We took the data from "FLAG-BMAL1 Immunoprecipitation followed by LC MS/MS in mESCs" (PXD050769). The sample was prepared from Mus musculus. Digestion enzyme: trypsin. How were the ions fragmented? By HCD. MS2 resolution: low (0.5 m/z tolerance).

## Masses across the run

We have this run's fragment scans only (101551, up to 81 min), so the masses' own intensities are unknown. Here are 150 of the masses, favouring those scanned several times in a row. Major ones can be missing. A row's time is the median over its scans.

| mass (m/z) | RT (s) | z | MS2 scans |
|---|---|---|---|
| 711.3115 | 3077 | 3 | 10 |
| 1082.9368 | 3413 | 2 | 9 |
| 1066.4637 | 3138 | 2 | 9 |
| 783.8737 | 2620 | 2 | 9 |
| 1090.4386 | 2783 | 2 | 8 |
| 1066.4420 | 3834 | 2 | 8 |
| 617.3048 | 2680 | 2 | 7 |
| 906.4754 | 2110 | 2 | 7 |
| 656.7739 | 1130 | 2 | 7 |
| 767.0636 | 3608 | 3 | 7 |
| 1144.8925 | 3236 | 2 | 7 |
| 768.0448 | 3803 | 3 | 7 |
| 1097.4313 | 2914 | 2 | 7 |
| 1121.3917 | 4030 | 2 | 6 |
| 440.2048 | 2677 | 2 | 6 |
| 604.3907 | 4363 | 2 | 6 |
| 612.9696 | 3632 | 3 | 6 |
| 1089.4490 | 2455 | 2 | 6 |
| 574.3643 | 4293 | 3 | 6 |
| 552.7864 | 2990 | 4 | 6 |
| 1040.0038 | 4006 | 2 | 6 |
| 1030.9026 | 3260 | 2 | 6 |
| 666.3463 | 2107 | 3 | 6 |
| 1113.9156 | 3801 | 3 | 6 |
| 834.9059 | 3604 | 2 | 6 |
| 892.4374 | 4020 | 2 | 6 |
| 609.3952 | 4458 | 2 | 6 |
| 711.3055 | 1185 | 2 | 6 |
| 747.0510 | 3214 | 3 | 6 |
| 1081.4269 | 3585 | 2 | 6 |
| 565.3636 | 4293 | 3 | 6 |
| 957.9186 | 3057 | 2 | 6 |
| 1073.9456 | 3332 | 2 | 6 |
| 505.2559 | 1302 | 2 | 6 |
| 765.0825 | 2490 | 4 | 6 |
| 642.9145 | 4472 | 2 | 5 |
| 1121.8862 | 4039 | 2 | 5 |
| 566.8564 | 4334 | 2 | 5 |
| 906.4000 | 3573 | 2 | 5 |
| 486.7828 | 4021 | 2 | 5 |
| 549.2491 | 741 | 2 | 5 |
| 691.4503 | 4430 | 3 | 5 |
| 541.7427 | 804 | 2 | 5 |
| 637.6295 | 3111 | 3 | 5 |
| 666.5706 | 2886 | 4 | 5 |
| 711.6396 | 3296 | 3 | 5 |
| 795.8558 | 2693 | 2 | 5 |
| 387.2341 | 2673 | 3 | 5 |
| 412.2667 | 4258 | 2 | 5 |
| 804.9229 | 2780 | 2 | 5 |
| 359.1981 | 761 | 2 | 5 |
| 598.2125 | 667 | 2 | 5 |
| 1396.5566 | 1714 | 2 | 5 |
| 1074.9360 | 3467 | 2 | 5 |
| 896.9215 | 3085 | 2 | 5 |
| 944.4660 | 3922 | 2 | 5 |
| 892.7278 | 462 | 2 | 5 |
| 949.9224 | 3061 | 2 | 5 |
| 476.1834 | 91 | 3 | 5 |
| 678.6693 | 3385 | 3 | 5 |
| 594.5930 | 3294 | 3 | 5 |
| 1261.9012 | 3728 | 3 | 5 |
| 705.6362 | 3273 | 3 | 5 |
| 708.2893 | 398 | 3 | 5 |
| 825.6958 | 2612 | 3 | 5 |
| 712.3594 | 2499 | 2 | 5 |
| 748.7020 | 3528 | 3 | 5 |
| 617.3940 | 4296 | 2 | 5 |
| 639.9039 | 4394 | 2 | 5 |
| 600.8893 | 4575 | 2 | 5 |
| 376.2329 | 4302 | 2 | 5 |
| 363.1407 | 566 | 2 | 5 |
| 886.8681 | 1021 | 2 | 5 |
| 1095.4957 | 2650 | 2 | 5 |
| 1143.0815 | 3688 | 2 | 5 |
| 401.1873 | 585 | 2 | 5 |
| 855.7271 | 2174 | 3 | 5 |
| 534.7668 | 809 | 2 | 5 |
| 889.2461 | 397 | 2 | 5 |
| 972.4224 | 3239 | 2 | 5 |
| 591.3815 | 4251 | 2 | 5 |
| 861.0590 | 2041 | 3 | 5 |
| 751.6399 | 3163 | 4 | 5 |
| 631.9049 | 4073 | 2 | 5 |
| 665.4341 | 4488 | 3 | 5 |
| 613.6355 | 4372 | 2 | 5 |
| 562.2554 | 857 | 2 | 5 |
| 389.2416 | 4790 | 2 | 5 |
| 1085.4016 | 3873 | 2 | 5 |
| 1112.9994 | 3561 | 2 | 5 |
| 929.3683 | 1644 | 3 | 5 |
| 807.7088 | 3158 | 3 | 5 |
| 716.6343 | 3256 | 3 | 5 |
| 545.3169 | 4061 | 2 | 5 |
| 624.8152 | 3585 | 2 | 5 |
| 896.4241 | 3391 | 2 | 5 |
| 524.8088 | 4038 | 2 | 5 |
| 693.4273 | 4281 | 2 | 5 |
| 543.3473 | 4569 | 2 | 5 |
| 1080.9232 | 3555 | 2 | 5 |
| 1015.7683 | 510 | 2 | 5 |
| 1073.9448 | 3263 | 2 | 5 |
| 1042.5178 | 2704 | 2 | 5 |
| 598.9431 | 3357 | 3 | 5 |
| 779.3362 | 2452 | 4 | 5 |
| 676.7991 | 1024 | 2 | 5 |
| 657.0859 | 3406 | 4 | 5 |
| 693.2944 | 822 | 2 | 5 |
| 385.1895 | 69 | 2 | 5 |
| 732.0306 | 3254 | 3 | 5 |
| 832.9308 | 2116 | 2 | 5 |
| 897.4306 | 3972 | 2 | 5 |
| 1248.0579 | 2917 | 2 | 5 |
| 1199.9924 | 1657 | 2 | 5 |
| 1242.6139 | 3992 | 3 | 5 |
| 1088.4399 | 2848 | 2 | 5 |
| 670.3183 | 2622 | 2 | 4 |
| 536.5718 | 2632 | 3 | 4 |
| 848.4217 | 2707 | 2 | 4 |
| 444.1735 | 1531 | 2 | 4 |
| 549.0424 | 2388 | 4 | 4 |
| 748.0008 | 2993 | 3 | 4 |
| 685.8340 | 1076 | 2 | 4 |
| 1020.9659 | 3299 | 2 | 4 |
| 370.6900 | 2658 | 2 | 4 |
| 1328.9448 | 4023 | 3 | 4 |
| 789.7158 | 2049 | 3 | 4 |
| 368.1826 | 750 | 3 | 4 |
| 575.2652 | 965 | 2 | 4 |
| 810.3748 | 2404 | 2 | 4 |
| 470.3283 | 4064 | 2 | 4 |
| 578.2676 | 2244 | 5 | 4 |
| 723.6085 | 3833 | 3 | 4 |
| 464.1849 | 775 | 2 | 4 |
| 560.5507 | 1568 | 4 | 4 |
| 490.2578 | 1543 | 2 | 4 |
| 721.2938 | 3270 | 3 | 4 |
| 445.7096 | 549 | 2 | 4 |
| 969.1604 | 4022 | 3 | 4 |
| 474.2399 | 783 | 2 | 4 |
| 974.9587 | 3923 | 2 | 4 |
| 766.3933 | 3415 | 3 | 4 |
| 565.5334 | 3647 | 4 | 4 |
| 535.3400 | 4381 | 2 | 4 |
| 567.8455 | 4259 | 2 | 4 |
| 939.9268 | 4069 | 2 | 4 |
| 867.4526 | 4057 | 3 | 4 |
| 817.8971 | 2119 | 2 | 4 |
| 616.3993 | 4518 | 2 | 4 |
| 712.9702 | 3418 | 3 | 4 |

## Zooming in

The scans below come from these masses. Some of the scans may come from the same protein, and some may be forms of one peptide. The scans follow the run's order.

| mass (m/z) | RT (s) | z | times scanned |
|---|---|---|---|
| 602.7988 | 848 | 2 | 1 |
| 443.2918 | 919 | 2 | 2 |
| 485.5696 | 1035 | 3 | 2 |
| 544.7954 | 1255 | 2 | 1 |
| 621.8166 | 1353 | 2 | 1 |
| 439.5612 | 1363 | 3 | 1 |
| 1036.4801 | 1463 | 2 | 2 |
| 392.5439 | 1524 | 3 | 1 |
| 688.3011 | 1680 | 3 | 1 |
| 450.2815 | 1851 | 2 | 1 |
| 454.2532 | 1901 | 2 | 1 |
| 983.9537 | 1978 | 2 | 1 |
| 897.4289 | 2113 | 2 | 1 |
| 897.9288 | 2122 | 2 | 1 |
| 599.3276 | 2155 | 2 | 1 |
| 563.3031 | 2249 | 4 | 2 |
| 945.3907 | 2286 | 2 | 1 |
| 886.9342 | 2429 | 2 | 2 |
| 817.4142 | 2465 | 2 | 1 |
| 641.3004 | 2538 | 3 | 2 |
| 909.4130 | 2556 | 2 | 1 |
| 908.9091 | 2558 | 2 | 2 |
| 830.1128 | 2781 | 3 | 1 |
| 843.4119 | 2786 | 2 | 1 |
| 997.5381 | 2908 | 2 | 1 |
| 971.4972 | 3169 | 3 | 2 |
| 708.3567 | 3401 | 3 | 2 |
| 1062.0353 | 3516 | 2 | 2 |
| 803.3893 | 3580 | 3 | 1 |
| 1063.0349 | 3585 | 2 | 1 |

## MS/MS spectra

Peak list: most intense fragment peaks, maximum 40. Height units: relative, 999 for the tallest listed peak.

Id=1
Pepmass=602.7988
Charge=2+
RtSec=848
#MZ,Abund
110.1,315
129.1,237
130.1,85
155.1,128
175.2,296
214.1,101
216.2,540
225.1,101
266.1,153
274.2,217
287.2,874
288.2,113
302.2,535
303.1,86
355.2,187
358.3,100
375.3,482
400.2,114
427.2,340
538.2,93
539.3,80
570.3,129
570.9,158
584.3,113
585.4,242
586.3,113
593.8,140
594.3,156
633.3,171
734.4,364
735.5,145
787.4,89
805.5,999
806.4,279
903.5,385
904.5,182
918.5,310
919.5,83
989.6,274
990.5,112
Candidates:
* TNAIATSENQR [99%]
Protein: Protein Daple (Ccdc88c, Q6VGS5)
Assignments: 175.2 is y1, 216.2 is b2, 287.2 is b3, 400.2 is b4 or y3-17, 593.8 is parent-18^2+, 633.3 is y5, 734.4 is y6, 735.5 is y6 isotope, 787.4 is y7-18, 805.5 is y7, 806.4 is y7 isotope, 918.5 is y8, 919.5 is y8 isotope, 989.6 is y9, 990.5 is y9 isotope

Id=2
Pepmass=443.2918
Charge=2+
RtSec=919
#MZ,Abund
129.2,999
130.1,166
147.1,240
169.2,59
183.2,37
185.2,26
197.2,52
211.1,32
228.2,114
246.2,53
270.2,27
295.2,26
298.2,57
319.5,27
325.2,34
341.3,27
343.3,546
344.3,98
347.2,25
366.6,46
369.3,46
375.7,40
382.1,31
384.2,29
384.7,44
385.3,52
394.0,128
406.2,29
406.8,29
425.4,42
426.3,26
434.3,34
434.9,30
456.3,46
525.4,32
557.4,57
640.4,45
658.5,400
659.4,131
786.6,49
Candidates:
* VKTTIPVK [99%]
Protein: RNA-binding protein Raly (Raly, Q64012)
Assignments: 129.2 is y1-18, 147.1 is y1, 211.1 is b2-17, 228.2 is b2, 246.2 is y2, 325.2 is y3-18, 343.3 is y3, 394.0 is y7^2+, 434.3 is parent-18^2+, 456.3 is y4, 525.4 is b5-18, 557.4 is y5, 658.5 is y6, 659.4 is y6 isotope, 786.6 is y7

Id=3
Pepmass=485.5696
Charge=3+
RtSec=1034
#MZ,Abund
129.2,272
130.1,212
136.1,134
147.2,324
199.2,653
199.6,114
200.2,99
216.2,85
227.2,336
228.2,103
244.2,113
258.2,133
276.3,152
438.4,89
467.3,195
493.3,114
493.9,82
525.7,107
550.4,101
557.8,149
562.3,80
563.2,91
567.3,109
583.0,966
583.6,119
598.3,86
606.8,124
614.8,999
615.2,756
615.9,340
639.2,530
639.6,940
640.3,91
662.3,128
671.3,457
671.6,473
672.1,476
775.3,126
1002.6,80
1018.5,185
Candidates:
* MQAHIQDLEEQL [40%]
Protein: Myosin-10 (Myh10, Q61879), if the peptide is right
Assignments: 562.3 is y9^2+, 598.3 is y10^2+ or b10^2+, 662.3 is b11^2+ or y11^2+

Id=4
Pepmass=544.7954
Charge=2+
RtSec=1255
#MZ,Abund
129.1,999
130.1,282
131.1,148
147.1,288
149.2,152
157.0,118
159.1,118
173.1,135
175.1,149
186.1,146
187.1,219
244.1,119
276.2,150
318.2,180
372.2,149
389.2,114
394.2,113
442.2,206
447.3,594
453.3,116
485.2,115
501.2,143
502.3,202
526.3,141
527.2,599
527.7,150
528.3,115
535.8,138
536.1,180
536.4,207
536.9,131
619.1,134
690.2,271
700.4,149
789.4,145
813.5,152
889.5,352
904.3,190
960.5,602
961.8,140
Candidates:
* KAELEELEK [99%]
Protein: Protein Daple (Ccdc88c, Q6VGS5)
Assignments: 129.1 is y1-18, 147.1 is y1, 276.2 is y2, 389.2 is y3, 442.2 is b4, 501.2 is y4-17, 536.1 is parent-18^2+, 700.4 is b6, 813.5 is b7, 889.5 is y7, 960.5 is y8

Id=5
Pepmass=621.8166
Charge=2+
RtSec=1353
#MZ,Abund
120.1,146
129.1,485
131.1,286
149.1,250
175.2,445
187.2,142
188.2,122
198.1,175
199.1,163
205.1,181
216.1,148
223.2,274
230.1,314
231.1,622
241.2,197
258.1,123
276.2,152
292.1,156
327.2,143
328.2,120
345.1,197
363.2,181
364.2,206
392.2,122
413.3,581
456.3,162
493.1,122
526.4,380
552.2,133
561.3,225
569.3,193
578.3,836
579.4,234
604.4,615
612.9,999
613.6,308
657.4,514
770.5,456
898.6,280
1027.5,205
Candidates:
* QSEQLMIHTR [99%]
Protein: Zinc finger and SCAN domain-containing protein 10 (Zscan10, Q3URR7)
Assignments: 175.2 is y1, 198.1 is b2-18, 216.1 is b2, 258.1 is y2-18, 276.2 is y2, 327.2 is b3-18, 345.1 is b3, 413.3 is y3, 456.3 is b4-17, 526.4 is y4, 569.3 is b5-17, 612.9 is parent-18^2+, 657.4 is y5, 770.5 is y6, 898.6 is y7, 1027.5 is y8

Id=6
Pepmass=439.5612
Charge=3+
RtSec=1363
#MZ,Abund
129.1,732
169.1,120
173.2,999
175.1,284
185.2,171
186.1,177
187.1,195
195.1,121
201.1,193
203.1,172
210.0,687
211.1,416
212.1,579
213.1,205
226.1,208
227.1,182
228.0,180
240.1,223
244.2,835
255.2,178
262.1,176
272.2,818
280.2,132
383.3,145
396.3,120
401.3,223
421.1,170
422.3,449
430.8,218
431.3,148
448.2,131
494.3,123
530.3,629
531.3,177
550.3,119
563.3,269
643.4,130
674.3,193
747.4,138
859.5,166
Candidates:
* SLEKDTLEEPR [99%]
Protein: Ubiquitin carboxyl-terminal hydrolase 42 (Usp42, B2RQC2)
Assignments: 173.2 is a2, 175.1 is y1, 201.1 is b2, 255.2 is y2-17, 272.2 is y2, 383.3 is y3-18, 401.3 is y3, 494.3 is y8^2+, 530.3 is y4, 531.3 is y4 isotope, 643.4 is y5, 674.3 is b6, 859.5 is y7

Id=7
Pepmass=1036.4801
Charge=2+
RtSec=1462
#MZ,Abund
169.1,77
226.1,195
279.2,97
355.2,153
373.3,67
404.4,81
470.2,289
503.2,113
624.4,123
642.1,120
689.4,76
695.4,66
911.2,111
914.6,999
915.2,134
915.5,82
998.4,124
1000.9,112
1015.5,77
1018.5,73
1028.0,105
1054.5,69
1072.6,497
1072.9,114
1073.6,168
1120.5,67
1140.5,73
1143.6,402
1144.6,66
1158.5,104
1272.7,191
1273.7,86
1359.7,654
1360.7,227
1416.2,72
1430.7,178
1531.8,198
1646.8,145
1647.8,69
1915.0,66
Candidates:
* APQEDTASEAGTPQGEVQTR [99%]
Protein: RNA-binding protein Raly (Raly, Q64012)
Assignments: 169.1 is b2, 279.2 is b3-18, 404.4 is y3, 503.2 is y4, 624.4 is b6-18, 689.4 is y6, 695.4 is b7-18, 914.6 is y8, 1000.9 is y19^2+, 1015.5 is y9, 1054.5 is y10-18, 1072.6 is y10, 1140.5 is b12-18, 1143.6 is y11, 1144.6 is y11 isotope, 1158.5 is b12, 1272.7 is y12, 1273.7 is y12 isotope, 1359.7 is y13, 1360.7 is y13 isotope, 1430.7 is y14, 1531.8 is y15, 1646.8 is y16, 1647.8 is y16 isotope

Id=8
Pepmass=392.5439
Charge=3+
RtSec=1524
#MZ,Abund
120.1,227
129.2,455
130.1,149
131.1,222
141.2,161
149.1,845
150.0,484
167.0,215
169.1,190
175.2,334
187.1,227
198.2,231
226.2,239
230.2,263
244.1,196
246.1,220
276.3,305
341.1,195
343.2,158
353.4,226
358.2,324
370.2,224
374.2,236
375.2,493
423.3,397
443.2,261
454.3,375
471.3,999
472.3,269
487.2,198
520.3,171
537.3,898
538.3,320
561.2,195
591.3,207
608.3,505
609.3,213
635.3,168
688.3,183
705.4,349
Candidates:
* KN(deam)NIPANFTR [55%]
* KNN(deam)IPANFTR [40%]
Same sequence; the site is what is uncertain.
Protein: UAP56-interacting factor (Fyttd1, Q91Z49)
Assignments for the leading candidate: 120.1 is imm. F, 175.2 is y1, 226.2 is b2-18, 244.1 is b2, 276.3 is y2, 353.4 is y6^2+, 358.2 is b3, 423.3 is y3, 454.3 is b4-17, 471.3 is b4, 472.3 is b4 isotope, 520.3 is y4-17, 537.3 is y4, 538.3 is y4 isotope, 591.3 is y5-17, 608.3 is y5, 609.3 is y5 isotope, 688.3 is y6-17, 705.4 is y6

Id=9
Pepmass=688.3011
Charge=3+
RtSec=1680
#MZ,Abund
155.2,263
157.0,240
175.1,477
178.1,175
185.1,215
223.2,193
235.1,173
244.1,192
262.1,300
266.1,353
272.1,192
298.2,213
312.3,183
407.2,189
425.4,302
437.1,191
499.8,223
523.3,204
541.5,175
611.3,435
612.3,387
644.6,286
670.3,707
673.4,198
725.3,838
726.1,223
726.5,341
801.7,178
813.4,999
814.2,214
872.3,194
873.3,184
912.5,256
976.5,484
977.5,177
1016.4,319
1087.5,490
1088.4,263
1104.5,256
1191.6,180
Candidates:
* HQQESDFSGAYSDADLHR [99%]
Protein: Ubiquitin carboxyl-terminal hydrolase 42 (Usp42, B2RQC2)
Assignments: 157.0 is y1-18 or y2^2+, 175.1 is y1, 262.1 is b4^2+, 266.1 is b2, 312.3 is y2, 407.2 is y3-18 or y7^2+, 425.4 is y3, 499.8 is b9-18^2+, 523.3 is b4 or y4-17, 611.3 is y5, 725.3 is b6, 813.4 is y7, 814.2 is y7 isotope, 872.3 is b7, 976.5 is y8, 977.5 is y8 isotope, 1016.4 is b9, 1087.5 is b10, 1088.4 is b10 isotope, 1104.5 is y10, 1191.6 is y11

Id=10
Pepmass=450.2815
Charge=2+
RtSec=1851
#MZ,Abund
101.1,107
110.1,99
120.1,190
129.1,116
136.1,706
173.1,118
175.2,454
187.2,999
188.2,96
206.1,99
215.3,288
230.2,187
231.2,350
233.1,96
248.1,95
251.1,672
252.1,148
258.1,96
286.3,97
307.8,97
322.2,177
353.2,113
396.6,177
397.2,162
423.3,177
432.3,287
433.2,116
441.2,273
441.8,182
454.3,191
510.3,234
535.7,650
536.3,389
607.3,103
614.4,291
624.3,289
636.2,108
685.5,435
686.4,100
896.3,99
Candidates: unassigned

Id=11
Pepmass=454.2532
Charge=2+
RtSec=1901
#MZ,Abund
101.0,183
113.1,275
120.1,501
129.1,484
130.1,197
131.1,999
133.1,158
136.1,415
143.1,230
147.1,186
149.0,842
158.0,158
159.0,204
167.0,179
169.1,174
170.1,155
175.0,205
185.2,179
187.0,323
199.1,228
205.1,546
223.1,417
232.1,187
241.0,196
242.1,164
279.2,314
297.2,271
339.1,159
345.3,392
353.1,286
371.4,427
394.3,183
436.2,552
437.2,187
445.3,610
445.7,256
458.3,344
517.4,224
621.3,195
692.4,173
Candidates:
* QSAYLLGR [95%]
Protein: Smad nuclear-interacting protein 1 (Snip1, Q8BIZ6)
Assignments: 101.0 is a1, 136.1 is imm. Y, 158.0 is y1-17, 175.0 is y1, 199.1 is b2-17, 232.1 is y2, 345.3 is y3, 445.3 is parent-18^2+, 458.3 is y4, 621.3 is y5, 692.4 is y6

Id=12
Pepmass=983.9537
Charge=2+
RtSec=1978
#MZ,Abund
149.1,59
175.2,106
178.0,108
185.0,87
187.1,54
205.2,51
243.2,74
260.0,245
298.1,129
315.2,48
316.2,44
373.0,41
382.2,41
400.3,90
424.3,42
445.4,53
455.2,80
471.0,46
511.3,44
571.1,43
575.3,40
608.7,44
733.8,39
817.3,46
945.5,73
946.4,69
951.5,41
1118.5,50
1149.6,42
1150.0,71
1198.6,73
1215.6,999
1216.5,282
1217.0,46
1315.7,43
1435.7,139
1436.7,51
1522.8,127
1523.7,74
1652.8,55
Candidates:
* TTLESGYPTAENQAEAER [99%]
Protein: mRNA export factor GLE1 (Gle1, Q8R322)
Assignments: 175.2 is y1 or a2, 185.0 is b2-18, 298.1 is b3-18, 445.4 is b4, 575.3 is y5, 946.4 is y8, 1118.5 is y10, 1198.6 is y11-17, 1215.6 is y11, 1216.5 is y11 isotope, 1435.7 is y13, 1436.7 is y13 isotope, 1522.8 is y14, 1523.7 is y14 isotope

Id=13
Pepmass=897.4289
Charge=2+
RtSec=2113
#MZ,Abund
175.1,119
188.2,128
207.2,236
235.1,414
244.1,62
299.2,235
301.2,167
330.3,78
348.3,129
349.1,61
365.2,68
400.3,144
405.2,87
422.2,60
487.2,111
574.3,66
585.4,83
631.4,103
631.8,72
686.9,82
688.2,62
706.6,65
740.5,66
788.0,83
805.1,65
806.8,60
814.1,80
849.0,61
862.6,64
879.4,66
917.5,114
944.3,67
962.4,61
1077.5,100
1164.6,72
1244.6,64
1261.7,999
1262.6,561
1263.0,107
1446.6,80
Candidates:
* SFLGQPSC(cam)SQQSSVGPK [99%]
Protein: Fibrosin-like 1 (Fbrsl1, A0A571BFB2)
Assignments: 207.2 is a2, 235.1 is b2, 244.1 is y2, 301.2 is y3, 330.3 is b3-18, 348.3 is b3, 400.3 is y4, 405.2 is b4, 487.2 is y5, 574.3 is y6, 631.4 is y12^2+, 917.5 is y9, 1077.5 is y10, 1164.6 is y11, 1244.6 is y12-17, 1261.7 is y12, 1262.6 is y12 isotope, 1446.6 is y14

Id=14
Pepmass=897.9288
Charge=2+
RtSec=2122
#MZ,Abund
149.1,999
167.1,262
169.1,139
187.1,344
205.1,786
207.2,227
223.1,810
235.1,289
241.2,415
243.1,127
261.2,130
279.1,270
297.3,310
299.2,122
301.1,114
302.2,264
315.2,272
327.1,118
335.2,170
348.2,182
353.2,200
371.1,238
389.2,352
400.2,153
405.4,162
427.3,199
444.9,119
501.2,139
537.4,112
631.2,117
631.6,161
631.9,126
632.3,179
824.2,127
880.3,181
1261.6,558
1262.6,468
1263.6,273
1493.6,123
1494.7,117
Candidates:
* SFLGQPSC(cam)SQQSSVGPK selected as M+1 [85%]
Protein: Fibrosin-like 1 (Fbrsl1, A0A571BFB2)
Assignments: 207.2 is a2, 235.1 is b2, 301.1 is y3, 348.2 is b3, 400.2 is y4, 405.4 is b4, 631.6 is y12^2+, 1261.6 is y12, 1262.6 is y12 isotope, 1493.6 is b14, 1494.7 is b14 isotope

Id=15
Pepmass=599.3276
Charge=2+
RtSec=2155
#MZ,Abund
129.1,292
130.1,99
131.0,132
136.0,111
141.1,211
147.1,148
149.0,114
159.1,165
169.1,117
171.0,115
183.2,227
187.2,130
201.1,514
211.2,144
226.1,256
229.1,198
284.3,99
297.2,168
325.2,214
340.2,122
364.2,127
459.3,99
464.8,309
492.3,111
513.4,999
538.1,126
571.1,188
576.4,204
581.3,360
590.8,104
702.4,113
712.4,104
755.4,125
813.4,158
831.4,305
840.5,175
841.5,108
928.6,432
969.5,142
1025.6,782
Candidates:
* DLETLQLTHK [99%]
Protein: Protein Daple (Ccdc88c, Q6VGS5)
Assignments: 129.1 is y1-18, 147.1 is y1, 201.1 is a2, 211.2 is b2-18, 229.1 is b2, 284.3 is y2, 340.2 is b3-18, 459.3 is b4, 813.4 is b7, 840.5 is y7, 841.5 is y7 isotope, 969.5 is y8

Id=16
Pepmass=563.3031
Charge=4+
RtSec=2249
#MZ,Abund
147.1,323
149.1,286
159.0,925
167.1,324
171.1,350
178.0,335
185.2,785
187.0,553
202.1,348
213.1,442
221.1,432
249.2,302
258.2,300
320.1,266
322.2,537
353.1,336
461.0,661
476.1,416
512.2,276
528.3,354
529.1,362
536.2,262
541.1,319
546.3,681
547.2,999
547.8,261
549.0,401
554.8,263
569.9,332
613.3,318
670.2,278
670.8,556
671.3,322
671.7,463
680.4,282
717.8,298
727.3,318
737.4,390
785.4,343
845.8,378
Candidates:
* VLAGQTLDINMAGEPKPN(deam)RPK [80%]
* VLAGQTLDIN(deam)MAGEPKPNRPK [5%]
Same sequence; the site is what is uncertain.
Protein: RNA-binding protein Raly (Raly, Q64012)
Assignments for the leading candidate: 147.1 is y1, 185.2 is a2, 213.1 is b2, 512.2 is y9^2+, 547.8 is y10^2+, 613.3 is y11^2+, 670.8 is y12^2+, 680.4 is y19^3+, 717.8 is y20^3+ or y13-18^2+, 727.3 is y13^2+

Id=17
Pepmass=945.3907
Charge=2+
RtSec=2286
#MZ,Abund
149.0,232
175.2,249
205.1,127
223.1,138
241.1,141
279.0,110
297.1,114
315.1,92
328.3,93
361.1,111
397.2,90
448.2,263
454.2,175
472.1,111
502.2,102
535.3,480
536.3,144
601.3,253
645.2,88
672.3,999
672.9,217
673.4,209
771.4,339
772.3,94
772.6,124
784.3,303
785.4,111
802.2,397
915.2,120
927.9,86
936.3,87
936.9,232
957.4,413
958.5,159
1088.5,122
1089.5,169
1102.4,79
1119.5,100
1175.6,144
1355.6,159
Candidates:
* (pyro)-QESSGENSMWVHSASDR [99%]
Protein: Corepressor interacting with RBPJ 1 (Cir1, Q9DA19)
Assignments: 175.2 is y1, 223.1 is b2-18, 241.1 is b2, 328.3 is b3, 397.2 is b4-18, 448.2 is y4, 454.2 is b5-18, 472.1 is b5, 535.3 is y5, 536.3 is y5 isotope, 601.3 is b6, 645.2 is y11^2+, 672.3 is y6, 771.4 is y7, 772.3 is y7 isotope, 784.3 is b8-18, 785.4 is b8-18 isotope, 802.2 is b8, 915.2 is b9-18, 936.3 is parent-18^2+, 957.4 is y8, 958.5 is y8 isotope, 1088.5 is y9, 1102.4 is b10-17, 1119.5 is b10, 1175.6 is y10, 1355.6 is b12

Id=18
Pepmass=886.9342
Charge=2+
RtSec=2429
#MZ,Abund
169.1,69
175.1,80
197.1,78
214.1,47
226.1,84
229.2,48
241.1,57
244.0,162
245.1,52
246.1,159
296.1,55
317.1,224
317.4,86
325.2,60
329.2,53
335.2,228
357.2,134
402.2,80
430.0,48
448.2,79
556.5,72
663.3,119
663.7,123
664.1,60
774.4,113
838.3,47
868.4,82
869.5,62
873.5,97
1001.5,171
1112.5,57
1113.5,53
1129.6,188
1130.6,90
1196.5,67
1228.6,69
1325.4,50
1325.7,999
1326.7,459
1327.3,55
Candidates:
* SSC(cam)LPVQQVENEGVAR [99%]
Protein: Little elongation complex subunit 2 (Ice2, Q3UZ18)
Assignments: 175.1 is b2 or y1, 229.2 is y2-17, 246.1 is y2, 317.1 is b3-18, 335.2 is b3, 402.2 is y4, 448.2 is b4, 556.5 is y10-18^2+, 663.7 is y12^2+, 774.4 is y7, 873.5 is y8, 1001.5 is y9, 1112.5 is y10-17, 1129.6 is y10, 1130.6 is y10 isotope, 1228.6 is y11, 1325.7 is y12, 1326.7 is y12 isotope

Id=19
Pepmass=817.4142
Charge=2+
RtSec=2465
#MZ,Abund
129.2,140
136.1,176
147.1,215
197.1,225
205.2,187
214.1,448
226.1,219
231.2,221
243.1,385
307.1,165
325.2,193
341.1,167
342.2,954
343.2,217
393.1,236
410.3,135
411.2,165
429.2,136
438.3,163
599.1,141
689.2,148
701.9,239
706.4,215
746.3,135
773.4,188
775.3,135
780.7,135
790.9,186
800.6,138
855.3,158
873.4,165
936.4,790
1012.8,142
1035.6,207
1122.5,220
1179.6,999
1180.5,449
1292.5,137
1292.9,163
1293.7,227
Candidates:
* VNQIGSVTESLQAC(cam)K [50%]
* VNQIGSVTESIQAC(cam)K [50%]
The I/L forms fit the peaks equally well.
Protein: Alpha-enolase (Eno1, P17182) (or a close relative)
Assignments for the leading candidate: 129.2 is y1-18, 147.1 is y1, 197.1 is b2-17, 214.1 is b2, 307.1 is y2, 325.2 is b3-17, 342.2 is b3, 438.3 is b4-17, 689.2 is y6-17, 701.9 is y13-18^2+, 706.4 is y6, 936.4 is y8, 1035.6 is y9, 1122.5 is y10, 1179.6 is y11, 1180.5 is y11 isotope

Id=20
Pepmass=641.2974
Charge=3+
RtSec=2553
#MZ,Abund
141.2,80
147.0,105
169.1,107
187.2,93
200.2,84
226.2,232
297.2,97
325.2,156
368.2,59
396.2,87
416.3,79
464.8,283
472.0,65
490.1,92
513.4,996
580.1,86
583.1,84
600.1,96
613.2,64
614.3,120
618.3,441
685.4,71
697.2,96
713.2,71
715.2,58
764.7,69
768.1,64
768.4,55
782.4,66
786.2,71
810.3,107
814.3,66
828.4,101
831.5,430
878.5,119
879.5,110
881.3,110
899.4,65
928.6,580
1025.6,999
Candidates: not identified

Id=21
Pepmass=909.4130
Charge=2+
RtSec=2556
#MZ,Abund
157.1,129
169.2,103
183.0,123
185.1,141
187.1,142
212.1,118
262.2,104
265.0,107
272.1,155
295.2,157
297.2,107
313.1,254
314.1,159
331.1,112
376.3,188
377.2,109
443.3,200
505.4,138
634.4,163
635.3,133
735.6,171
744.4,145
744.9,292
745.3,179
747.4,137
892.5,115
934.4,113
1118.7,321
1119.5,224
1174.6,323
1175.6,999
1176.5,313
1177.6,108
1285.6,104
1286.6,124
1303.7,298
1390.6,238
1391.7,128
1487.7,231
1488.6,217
Candidates:
* ESNPSQGPSWLEEN(deam)SR [75%]
* ESNPSQ(deam)GPSWLEENSR [10%]
Protein: Zinc finger and SCAN domain-containing protein 10 (Zscan10, Q3URR7)
Assignments for the leading candidate: 157.1 is y1-18, 262.2 is y2, 313.1 is b3-18, 331.1 is b3, 377.2 is y3, 635.3 is y5, 735.6 is y13-18^2+, 744.4 is y13^2+, 934.4 is y7, 1118.7 is y9, 1119.5 is y9 isotope, 1175.6 is y10, 1176.5 is y10 isotope, 1285.6 is y11-18, 1286.6 is y11-17, 1303.7 is y11, 1390.6 is y12, 1391.7 is y12 isotope, 1487.7 is y13, 1488.6 is y13 isotope

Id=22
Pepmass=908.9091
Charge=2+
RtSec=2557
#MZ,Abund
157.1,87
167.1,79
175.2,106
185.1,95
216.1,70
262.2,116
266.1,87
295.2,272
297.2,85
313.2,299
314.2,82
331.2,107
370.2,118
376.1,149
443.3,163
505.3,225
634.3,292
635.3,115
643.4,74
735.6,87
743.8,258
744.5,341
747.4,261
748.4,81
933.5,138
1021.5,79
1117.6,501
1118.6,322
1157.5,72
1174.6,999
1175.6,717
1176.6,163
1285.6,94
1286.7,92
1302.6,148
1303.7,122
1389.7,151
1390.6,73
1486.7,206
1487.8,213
Candidates:
* ESNPSQGPSWLEENSR [99%]
Protein: Zinc finger and SCAN domain-containing protein 10 (Zscan10, Q3URR7)
Assignments: 157.1 is y1-18, 175.2 is y1, 262.2 is y2, 313.2 is b3-18, 331.2 is b3, 376.1 is y3, 505.3 is y4, 634.3 is y5, 635.3 is y5 isotope, 643.4 is b6, 743.8 is y13^2+, 747.4 is y6, 748.4 is y6 isotope, 933.5 is y7, 1117.6 is y9, 1118.6 is y9 isotope, 1157.5 is y10-17, 1174.6 is y10, 1175.6 is y10 isotope, 1285.6 is y11-17, 1286.7 is y11-17 isotope, 1302.6 is y11, 1303.7 is y11 isotope, 1389.7 is y12, 1390.6 is y12 isotope, 1486.7 is y13, 1487.8 is y13 isotope

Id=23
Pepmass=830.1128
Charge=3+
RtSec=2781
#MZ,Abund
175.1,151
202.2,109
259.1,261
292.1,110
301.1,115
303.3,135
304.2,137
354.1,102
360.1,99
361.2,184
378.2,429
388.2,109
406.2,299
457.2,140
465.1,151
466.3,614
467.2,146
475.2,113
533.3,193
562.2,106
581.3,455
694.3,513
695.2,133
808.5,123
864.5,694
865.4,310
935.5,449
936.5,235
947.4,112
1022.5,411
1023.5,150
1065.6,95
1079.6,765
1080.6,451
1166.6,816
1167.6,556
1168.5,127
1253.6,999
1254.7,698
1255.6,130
Candidates: no confident match

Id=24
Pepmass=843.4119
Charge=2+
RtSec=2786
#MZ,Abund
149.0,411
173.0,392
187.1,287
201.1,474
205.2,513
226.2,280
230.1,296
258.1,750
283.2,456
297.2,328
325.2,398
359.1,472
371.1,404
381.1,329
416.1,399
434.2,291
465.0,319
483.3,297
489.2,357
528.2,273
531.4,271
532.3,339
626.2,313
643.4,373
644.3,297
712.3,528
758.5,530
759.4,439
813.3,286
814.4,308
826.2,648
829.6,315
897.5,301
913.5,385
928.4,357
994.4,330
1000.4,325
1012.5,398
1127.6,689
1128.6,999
Candidates:
* AEGLGMPGTGGSALAGKDP [90%]
Protein: Zinc finger protein 865 (Znf865, Q3U3I9)
Assignments: 173.0 is a2, 201.1 is b2, 230.1 is a3, 258.1 is b3, 359.1 is y3, 371.1 is b4, 416.1 is y4, 531.4 is a6, 758.5 is y8, 814.4 is b9, 928.4 is b11, 1127.6 is y13

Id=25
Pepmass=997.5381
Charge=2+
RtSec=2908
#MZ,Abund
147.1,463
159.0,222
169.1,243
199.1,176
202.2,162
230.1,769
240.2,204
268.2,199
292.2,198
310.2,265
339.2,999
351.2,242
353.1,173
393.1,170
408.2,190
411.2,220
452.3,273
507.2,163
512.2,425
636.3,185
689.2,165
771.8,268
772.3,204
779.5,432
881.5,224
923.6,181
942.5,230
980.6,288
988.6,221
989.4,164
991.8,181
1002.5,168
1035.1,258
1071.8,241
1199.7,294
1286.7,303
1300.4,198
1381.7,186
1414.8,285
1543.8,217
Candidates:
* (pyro)-QVQLQQSGAELVRPGSSVK [90%]
Protein: a variant or close relative of Monoclonal 11D8 anti-human butyrylcholinesterase (BChE) heavy chain (A0A0M4KM70)
Assignments: 147.1 is y1, 339.2 is b3, 452.3 is b4, 771.8 is y15^2+, 923.6 is b9, 942.5 is y9, 988.6 is parent-18^2+, 1071.8 is y10, 1199.7 is y12, 1286.7 is y13, 1414.8 is y14

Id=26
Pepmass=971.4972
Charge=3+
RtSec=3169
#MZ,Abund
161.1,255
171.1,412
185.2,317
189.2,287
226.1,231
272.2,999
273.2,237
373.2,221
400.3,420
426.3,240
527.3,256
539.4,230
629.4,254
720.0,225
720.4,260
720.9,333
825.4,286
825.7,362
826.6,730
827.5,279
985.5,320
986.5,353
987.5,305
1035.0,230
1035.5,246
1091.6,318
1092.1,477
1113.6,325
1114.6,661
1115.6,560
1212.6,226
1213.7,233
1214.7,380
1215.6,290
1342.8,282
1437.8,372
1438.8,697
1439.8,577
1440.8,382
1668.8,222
Candidates:
* TSTTNGGILTVSIDNPGAVQ(deam)C(cam)PVTQKPR [45%]
* TSTTNGGILTVSIDNPGAVQC(cam)PVTQ(deam)KPR [15%]
* TSTTN(deam)GGILTVSIDNPGAVQC(cam)PVTQKPR [10%]
* TSTTNGGILTVSIDN(deam)PGAVQC(cam)PVTQKPR [5%]
Same sequence; the site is what is uncertain.
Protein: UAP56-interacting factor (Fyttd1, Q91Z49), if the peptide is right
Assignments for the leading candidate: 161.1 is a2, 171.1 is b2-18, 189.2 is b2, 272.2 is y2, 373.2 is b4-18, 400.3 is y3, 629.4 is y5, 720.4 is y13^2+, 825.4 is y7 or y15-18^2+, 985.5 is y8, 1035.5 is b21-18^2+, 1114.6 is y9, 1115.6 is y9 isotope, 1213.7 is y10, 1342.8 is b14-18, 1438.8 is y13, 1439.8 is y13 isotope

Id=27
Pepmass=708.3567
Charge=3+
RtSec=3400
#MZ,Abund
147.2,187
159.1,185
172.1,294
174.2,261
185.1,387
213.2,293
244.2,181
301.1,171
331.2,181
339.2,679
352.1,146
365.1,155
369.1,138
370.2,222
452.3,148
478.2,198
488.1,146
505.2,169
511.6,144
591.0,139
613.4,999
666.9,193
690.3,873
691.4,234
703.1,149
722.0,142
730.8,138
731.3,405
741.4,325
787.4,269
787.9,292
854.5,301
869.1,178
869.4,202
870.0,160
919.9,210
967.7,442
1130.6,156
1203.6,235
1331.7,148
Candidates:
* NGNTYLEWYLQKPGQSPK [99%]
Protein: IgE L chain kappa (A0A0D5ZY64)
Assignments: 147.2 is y1, 159.1 is imm. W, 172.1 is b2, 244.2 is y2, 331.2 is y3, 369.1 is b4-18, 370.2 is b4-17, 613.4 is y6, 722.0 is y12-18^2+, 731.3 is y12^2+, 741.4 is y7, 787.4 is y13^2+, 869.1 is y14^2+, 919.9 is y15^2+, 967.7 is y16-18^2+, 1331.7 is y11

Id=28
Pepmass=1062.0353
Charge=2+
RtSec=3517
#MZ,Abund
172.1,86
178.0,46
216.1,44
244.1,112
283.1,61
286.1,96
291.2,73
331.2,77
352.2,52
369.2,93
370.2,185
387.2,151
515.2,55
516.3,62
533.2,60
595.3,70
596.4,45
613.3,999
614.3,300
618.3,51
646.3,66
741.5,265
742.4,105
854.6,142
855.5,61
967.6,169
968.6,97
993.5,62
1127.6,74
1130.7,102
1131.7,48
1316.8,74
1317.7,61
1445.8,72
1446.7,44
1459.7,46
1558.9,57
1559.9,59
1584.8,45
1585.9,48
Same neutral mass as scan 27, at another charge, but 2 min later. The peaks in common include scan 27's b2, y2, y3, y6 and y7.
Candidates:
* NGNTYLEWYLQKPGQSPK [90%]
Protein: IgE L chain kappa (A0A0D5ZY64)
Assignments: 172.1 is b2, 244.1 is y2, 286.1 is b3, 331.2 is y3, 369.2 is b4-18, 370.2 is b4-17, 387.2 is b4, 516.3 is y5, 533.2 is b5-17, 595.3 is y6-18, 613.3 is y6, 614.3 is y6 isotope, 646.3 is b6-17, 741.5 is y7, 742.4 is y7 isotope, 967.6 is y16-18^2+, 1127.6 is y10-18

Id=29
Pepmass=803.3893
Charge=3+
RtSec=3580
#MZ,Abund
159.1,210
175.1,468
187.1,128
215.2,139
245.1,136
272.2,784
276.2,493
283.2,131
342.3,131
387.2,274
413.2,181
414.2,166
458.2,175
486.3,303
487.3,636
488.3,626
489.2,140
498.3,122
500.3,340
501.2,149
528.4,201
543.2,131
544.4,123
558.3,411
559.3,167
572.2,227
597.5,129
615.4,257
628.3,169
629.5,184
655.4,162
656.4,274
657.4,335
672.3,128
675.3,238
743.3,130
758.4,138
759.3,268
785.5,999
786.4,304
Candidates:
* LAPSSNWPM(ox)SPEPQEILQDPR [60%]
Protein: Zinc finger and SCAN domain-containing protein 10 (Zscan10, Q3URR7), if the peptide is right
Assignments: 159.1 is imm. W, 175.1 is y1, 272.2 is y2, 387.2 is y3, 498.3 is y4-17, 628.3 is y5, 657.4 is b12^2+

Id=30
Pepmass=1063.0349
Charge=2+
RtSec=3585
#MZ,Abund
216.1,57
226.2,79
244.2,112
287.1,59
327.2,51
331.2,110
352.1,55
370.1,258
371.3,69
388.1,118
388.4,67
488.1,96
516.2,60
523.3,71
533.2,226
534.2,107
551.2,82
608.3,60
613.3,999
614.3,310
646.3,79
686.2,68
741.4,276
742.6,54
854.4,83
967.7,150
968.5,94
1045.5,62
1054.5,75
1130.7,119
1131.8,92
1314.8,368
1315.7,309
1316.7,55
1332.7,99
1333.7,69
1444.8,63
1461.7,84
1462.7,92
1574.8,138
Candidates:
* DGNTYLEWYLQ(deam)KPGQSPK [85%]
Protein: IgE L chain kappa (A0A0D5ZY64) (or a close relative)
Assignments: 226.2 is y2-18, 244.2 is y2, 287.1 is b3, 331.2 is y3, 370.1 is b4-18, 388.1 is b4, 516.2 is y5, 523.3 is a5, 533.2 is b5-18, 551.2 is b5, 613.3 is y6, 614.3 is y6 isotope, 646.3 is b6-18, 741.4 is y7, 742.6 is y7 isotope, 1332.7 is y11, 1333.7 is y11 isotope, 1444.8 is y12-17, 1461.7 is y12, 1462.7 is y12 isotope, 1574.8 is y13

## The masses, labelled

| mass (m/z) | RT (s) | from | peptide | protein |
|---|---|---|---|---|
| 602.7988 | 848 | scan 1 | TNAIATSENQR | Ccdc88c |
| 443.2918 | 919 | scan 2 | VKTTIPVK | Raly |
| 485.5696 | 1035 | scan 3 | MQAHIQDLEEQL (only a guess) | Myh10, if the peptide is right |
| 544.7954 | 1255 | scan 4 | KAELEELEK | Ccdc88c |
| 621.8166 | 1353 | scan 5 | QSEQLMIHTR | Zscan10 |
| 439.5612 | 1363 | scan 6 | SLEKDTLEEPR | Usp42 |
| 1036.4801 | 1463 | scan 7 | APQEDTASEAGTPQGEVQTR | Raly |
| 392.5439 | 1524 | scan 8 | KN(deam)NIPANFTR (site uncertain) | Fyttd1 |
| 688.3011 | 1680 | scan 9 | HQQESDFSGAYSDADLHR | Usp42 |
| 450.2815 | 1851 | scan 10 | unassigned | - |
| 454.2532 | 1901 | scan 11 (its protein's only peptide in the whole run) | QSAYLLGR | Snip1 (rests on one peptide) |
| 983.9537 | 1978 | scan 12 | TTLESGYPTAENQAEAER | Gle1 |
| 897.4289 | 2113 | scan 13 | SFLGQPSC(cam)SQQSSVGPK | Fbrsl1 |
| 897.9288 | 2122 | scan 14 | SFLGQPSC(cam)SQQSSVGPK selected as M+1 | Fbrsl1 |
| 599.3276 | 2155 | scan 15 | DLETLQLTHK | Ccdc88c |
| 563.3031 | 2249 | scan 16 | VLAGQTLDINMAGEPKPN(deam)RPK (site uncertain) | Raly |
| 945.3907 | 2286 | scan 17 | (pyro)-QESSGENSMWVHSASDR | Cir1 |
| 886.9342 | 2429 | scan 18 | SSC(cam)LPVQQVENEGVAR | Ice2 |
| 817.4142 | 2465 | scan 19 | VNQIGSVTESLQAC(cam)K (I or L uncertain) | Eno1 (or a close relative) |
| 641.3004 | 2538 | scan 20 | unassigned | - |
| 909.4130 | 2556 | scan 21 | ESNPSQGPSWLEEN(deam)SR (uncertain) | Zscan10 |
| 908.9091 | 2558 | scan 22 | ESNPSQGPSWLEENSR | Zscan10 |
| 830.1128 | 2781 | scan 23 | unassigned | - |
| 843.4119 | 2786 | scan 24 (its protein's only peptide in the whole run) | AEGLGMPGTGGSALAGKDP | Znf865 (rests on one peptide) |
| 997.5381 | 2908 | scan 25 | (pyro)-QVQLQQSGAELVRPGSSVK | a variant or close relative of Monoclonal 11D8 anti-human butyrylcholinesterase (BChE) heavy chain (A0A0M4KM70) |
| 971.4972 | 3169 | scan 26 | TSTTNGGILTVSIDNPGAVQ(deam)C(cam)PVTQKPR (only a guess) | Fyttd1, if the peptide is right |
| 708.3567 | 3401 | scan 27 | NGNTYLEWYLQKPGQSPK | IgE L chain kappa (A0A0D5ZY64) |
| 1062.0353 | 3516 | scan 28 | NGNTYLEWYLQKPGQSPK | IgE L chain kappa (A0A0D5ZY64) |
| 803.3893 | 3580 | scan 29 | LAPSSNWPM(ox)SPEPQEILQDPR (uncertain) | Zscan10, if the peptide is right |
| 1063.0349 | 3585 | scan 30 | DGNTYLEWYLQ(deam)KPGQSPK | IgE L chain kappa (A0A0D5ZY64) (or a close relative) |

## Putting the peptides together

- Scans 1, 4 and 15: 3 peptides of Protein Daple (Ccdc88c, Q6VGS5). These scans cover residues 799-808, 1211-1219 and 1234-1244 of its 2009 residues.
- Scans 2, 7 and 16: 3 peptides of RNA-binding protein Raly (Raly, Q64012). These scans cover residues 79-99, 158-165 and 263-282 of its 312 residues.
- Scans 5, 21 and 22: 2 peptides of Zinc finger and SCAN domain-containing protein 10 (Zscan10, Q3URR7). These scans cover residues 218-233 and 535-544 of its 782 residues. Scan 29 may belong here too.
- Scans 6 and 9: 2 peptides of Ubiquitin carboxyl-terminal hydrolase 42 (Usp42, B2RQC2). These scans cover residues 1189-1199 and 1223-1240 of its 1324 residues.
- Scans 27, 28 and 30: 2 peptides of IgE L chain kappa (A0A0D5ZY64). These scans cover residues 52-69 of its 238 residues. 1 of the peptides could also come from a close relative.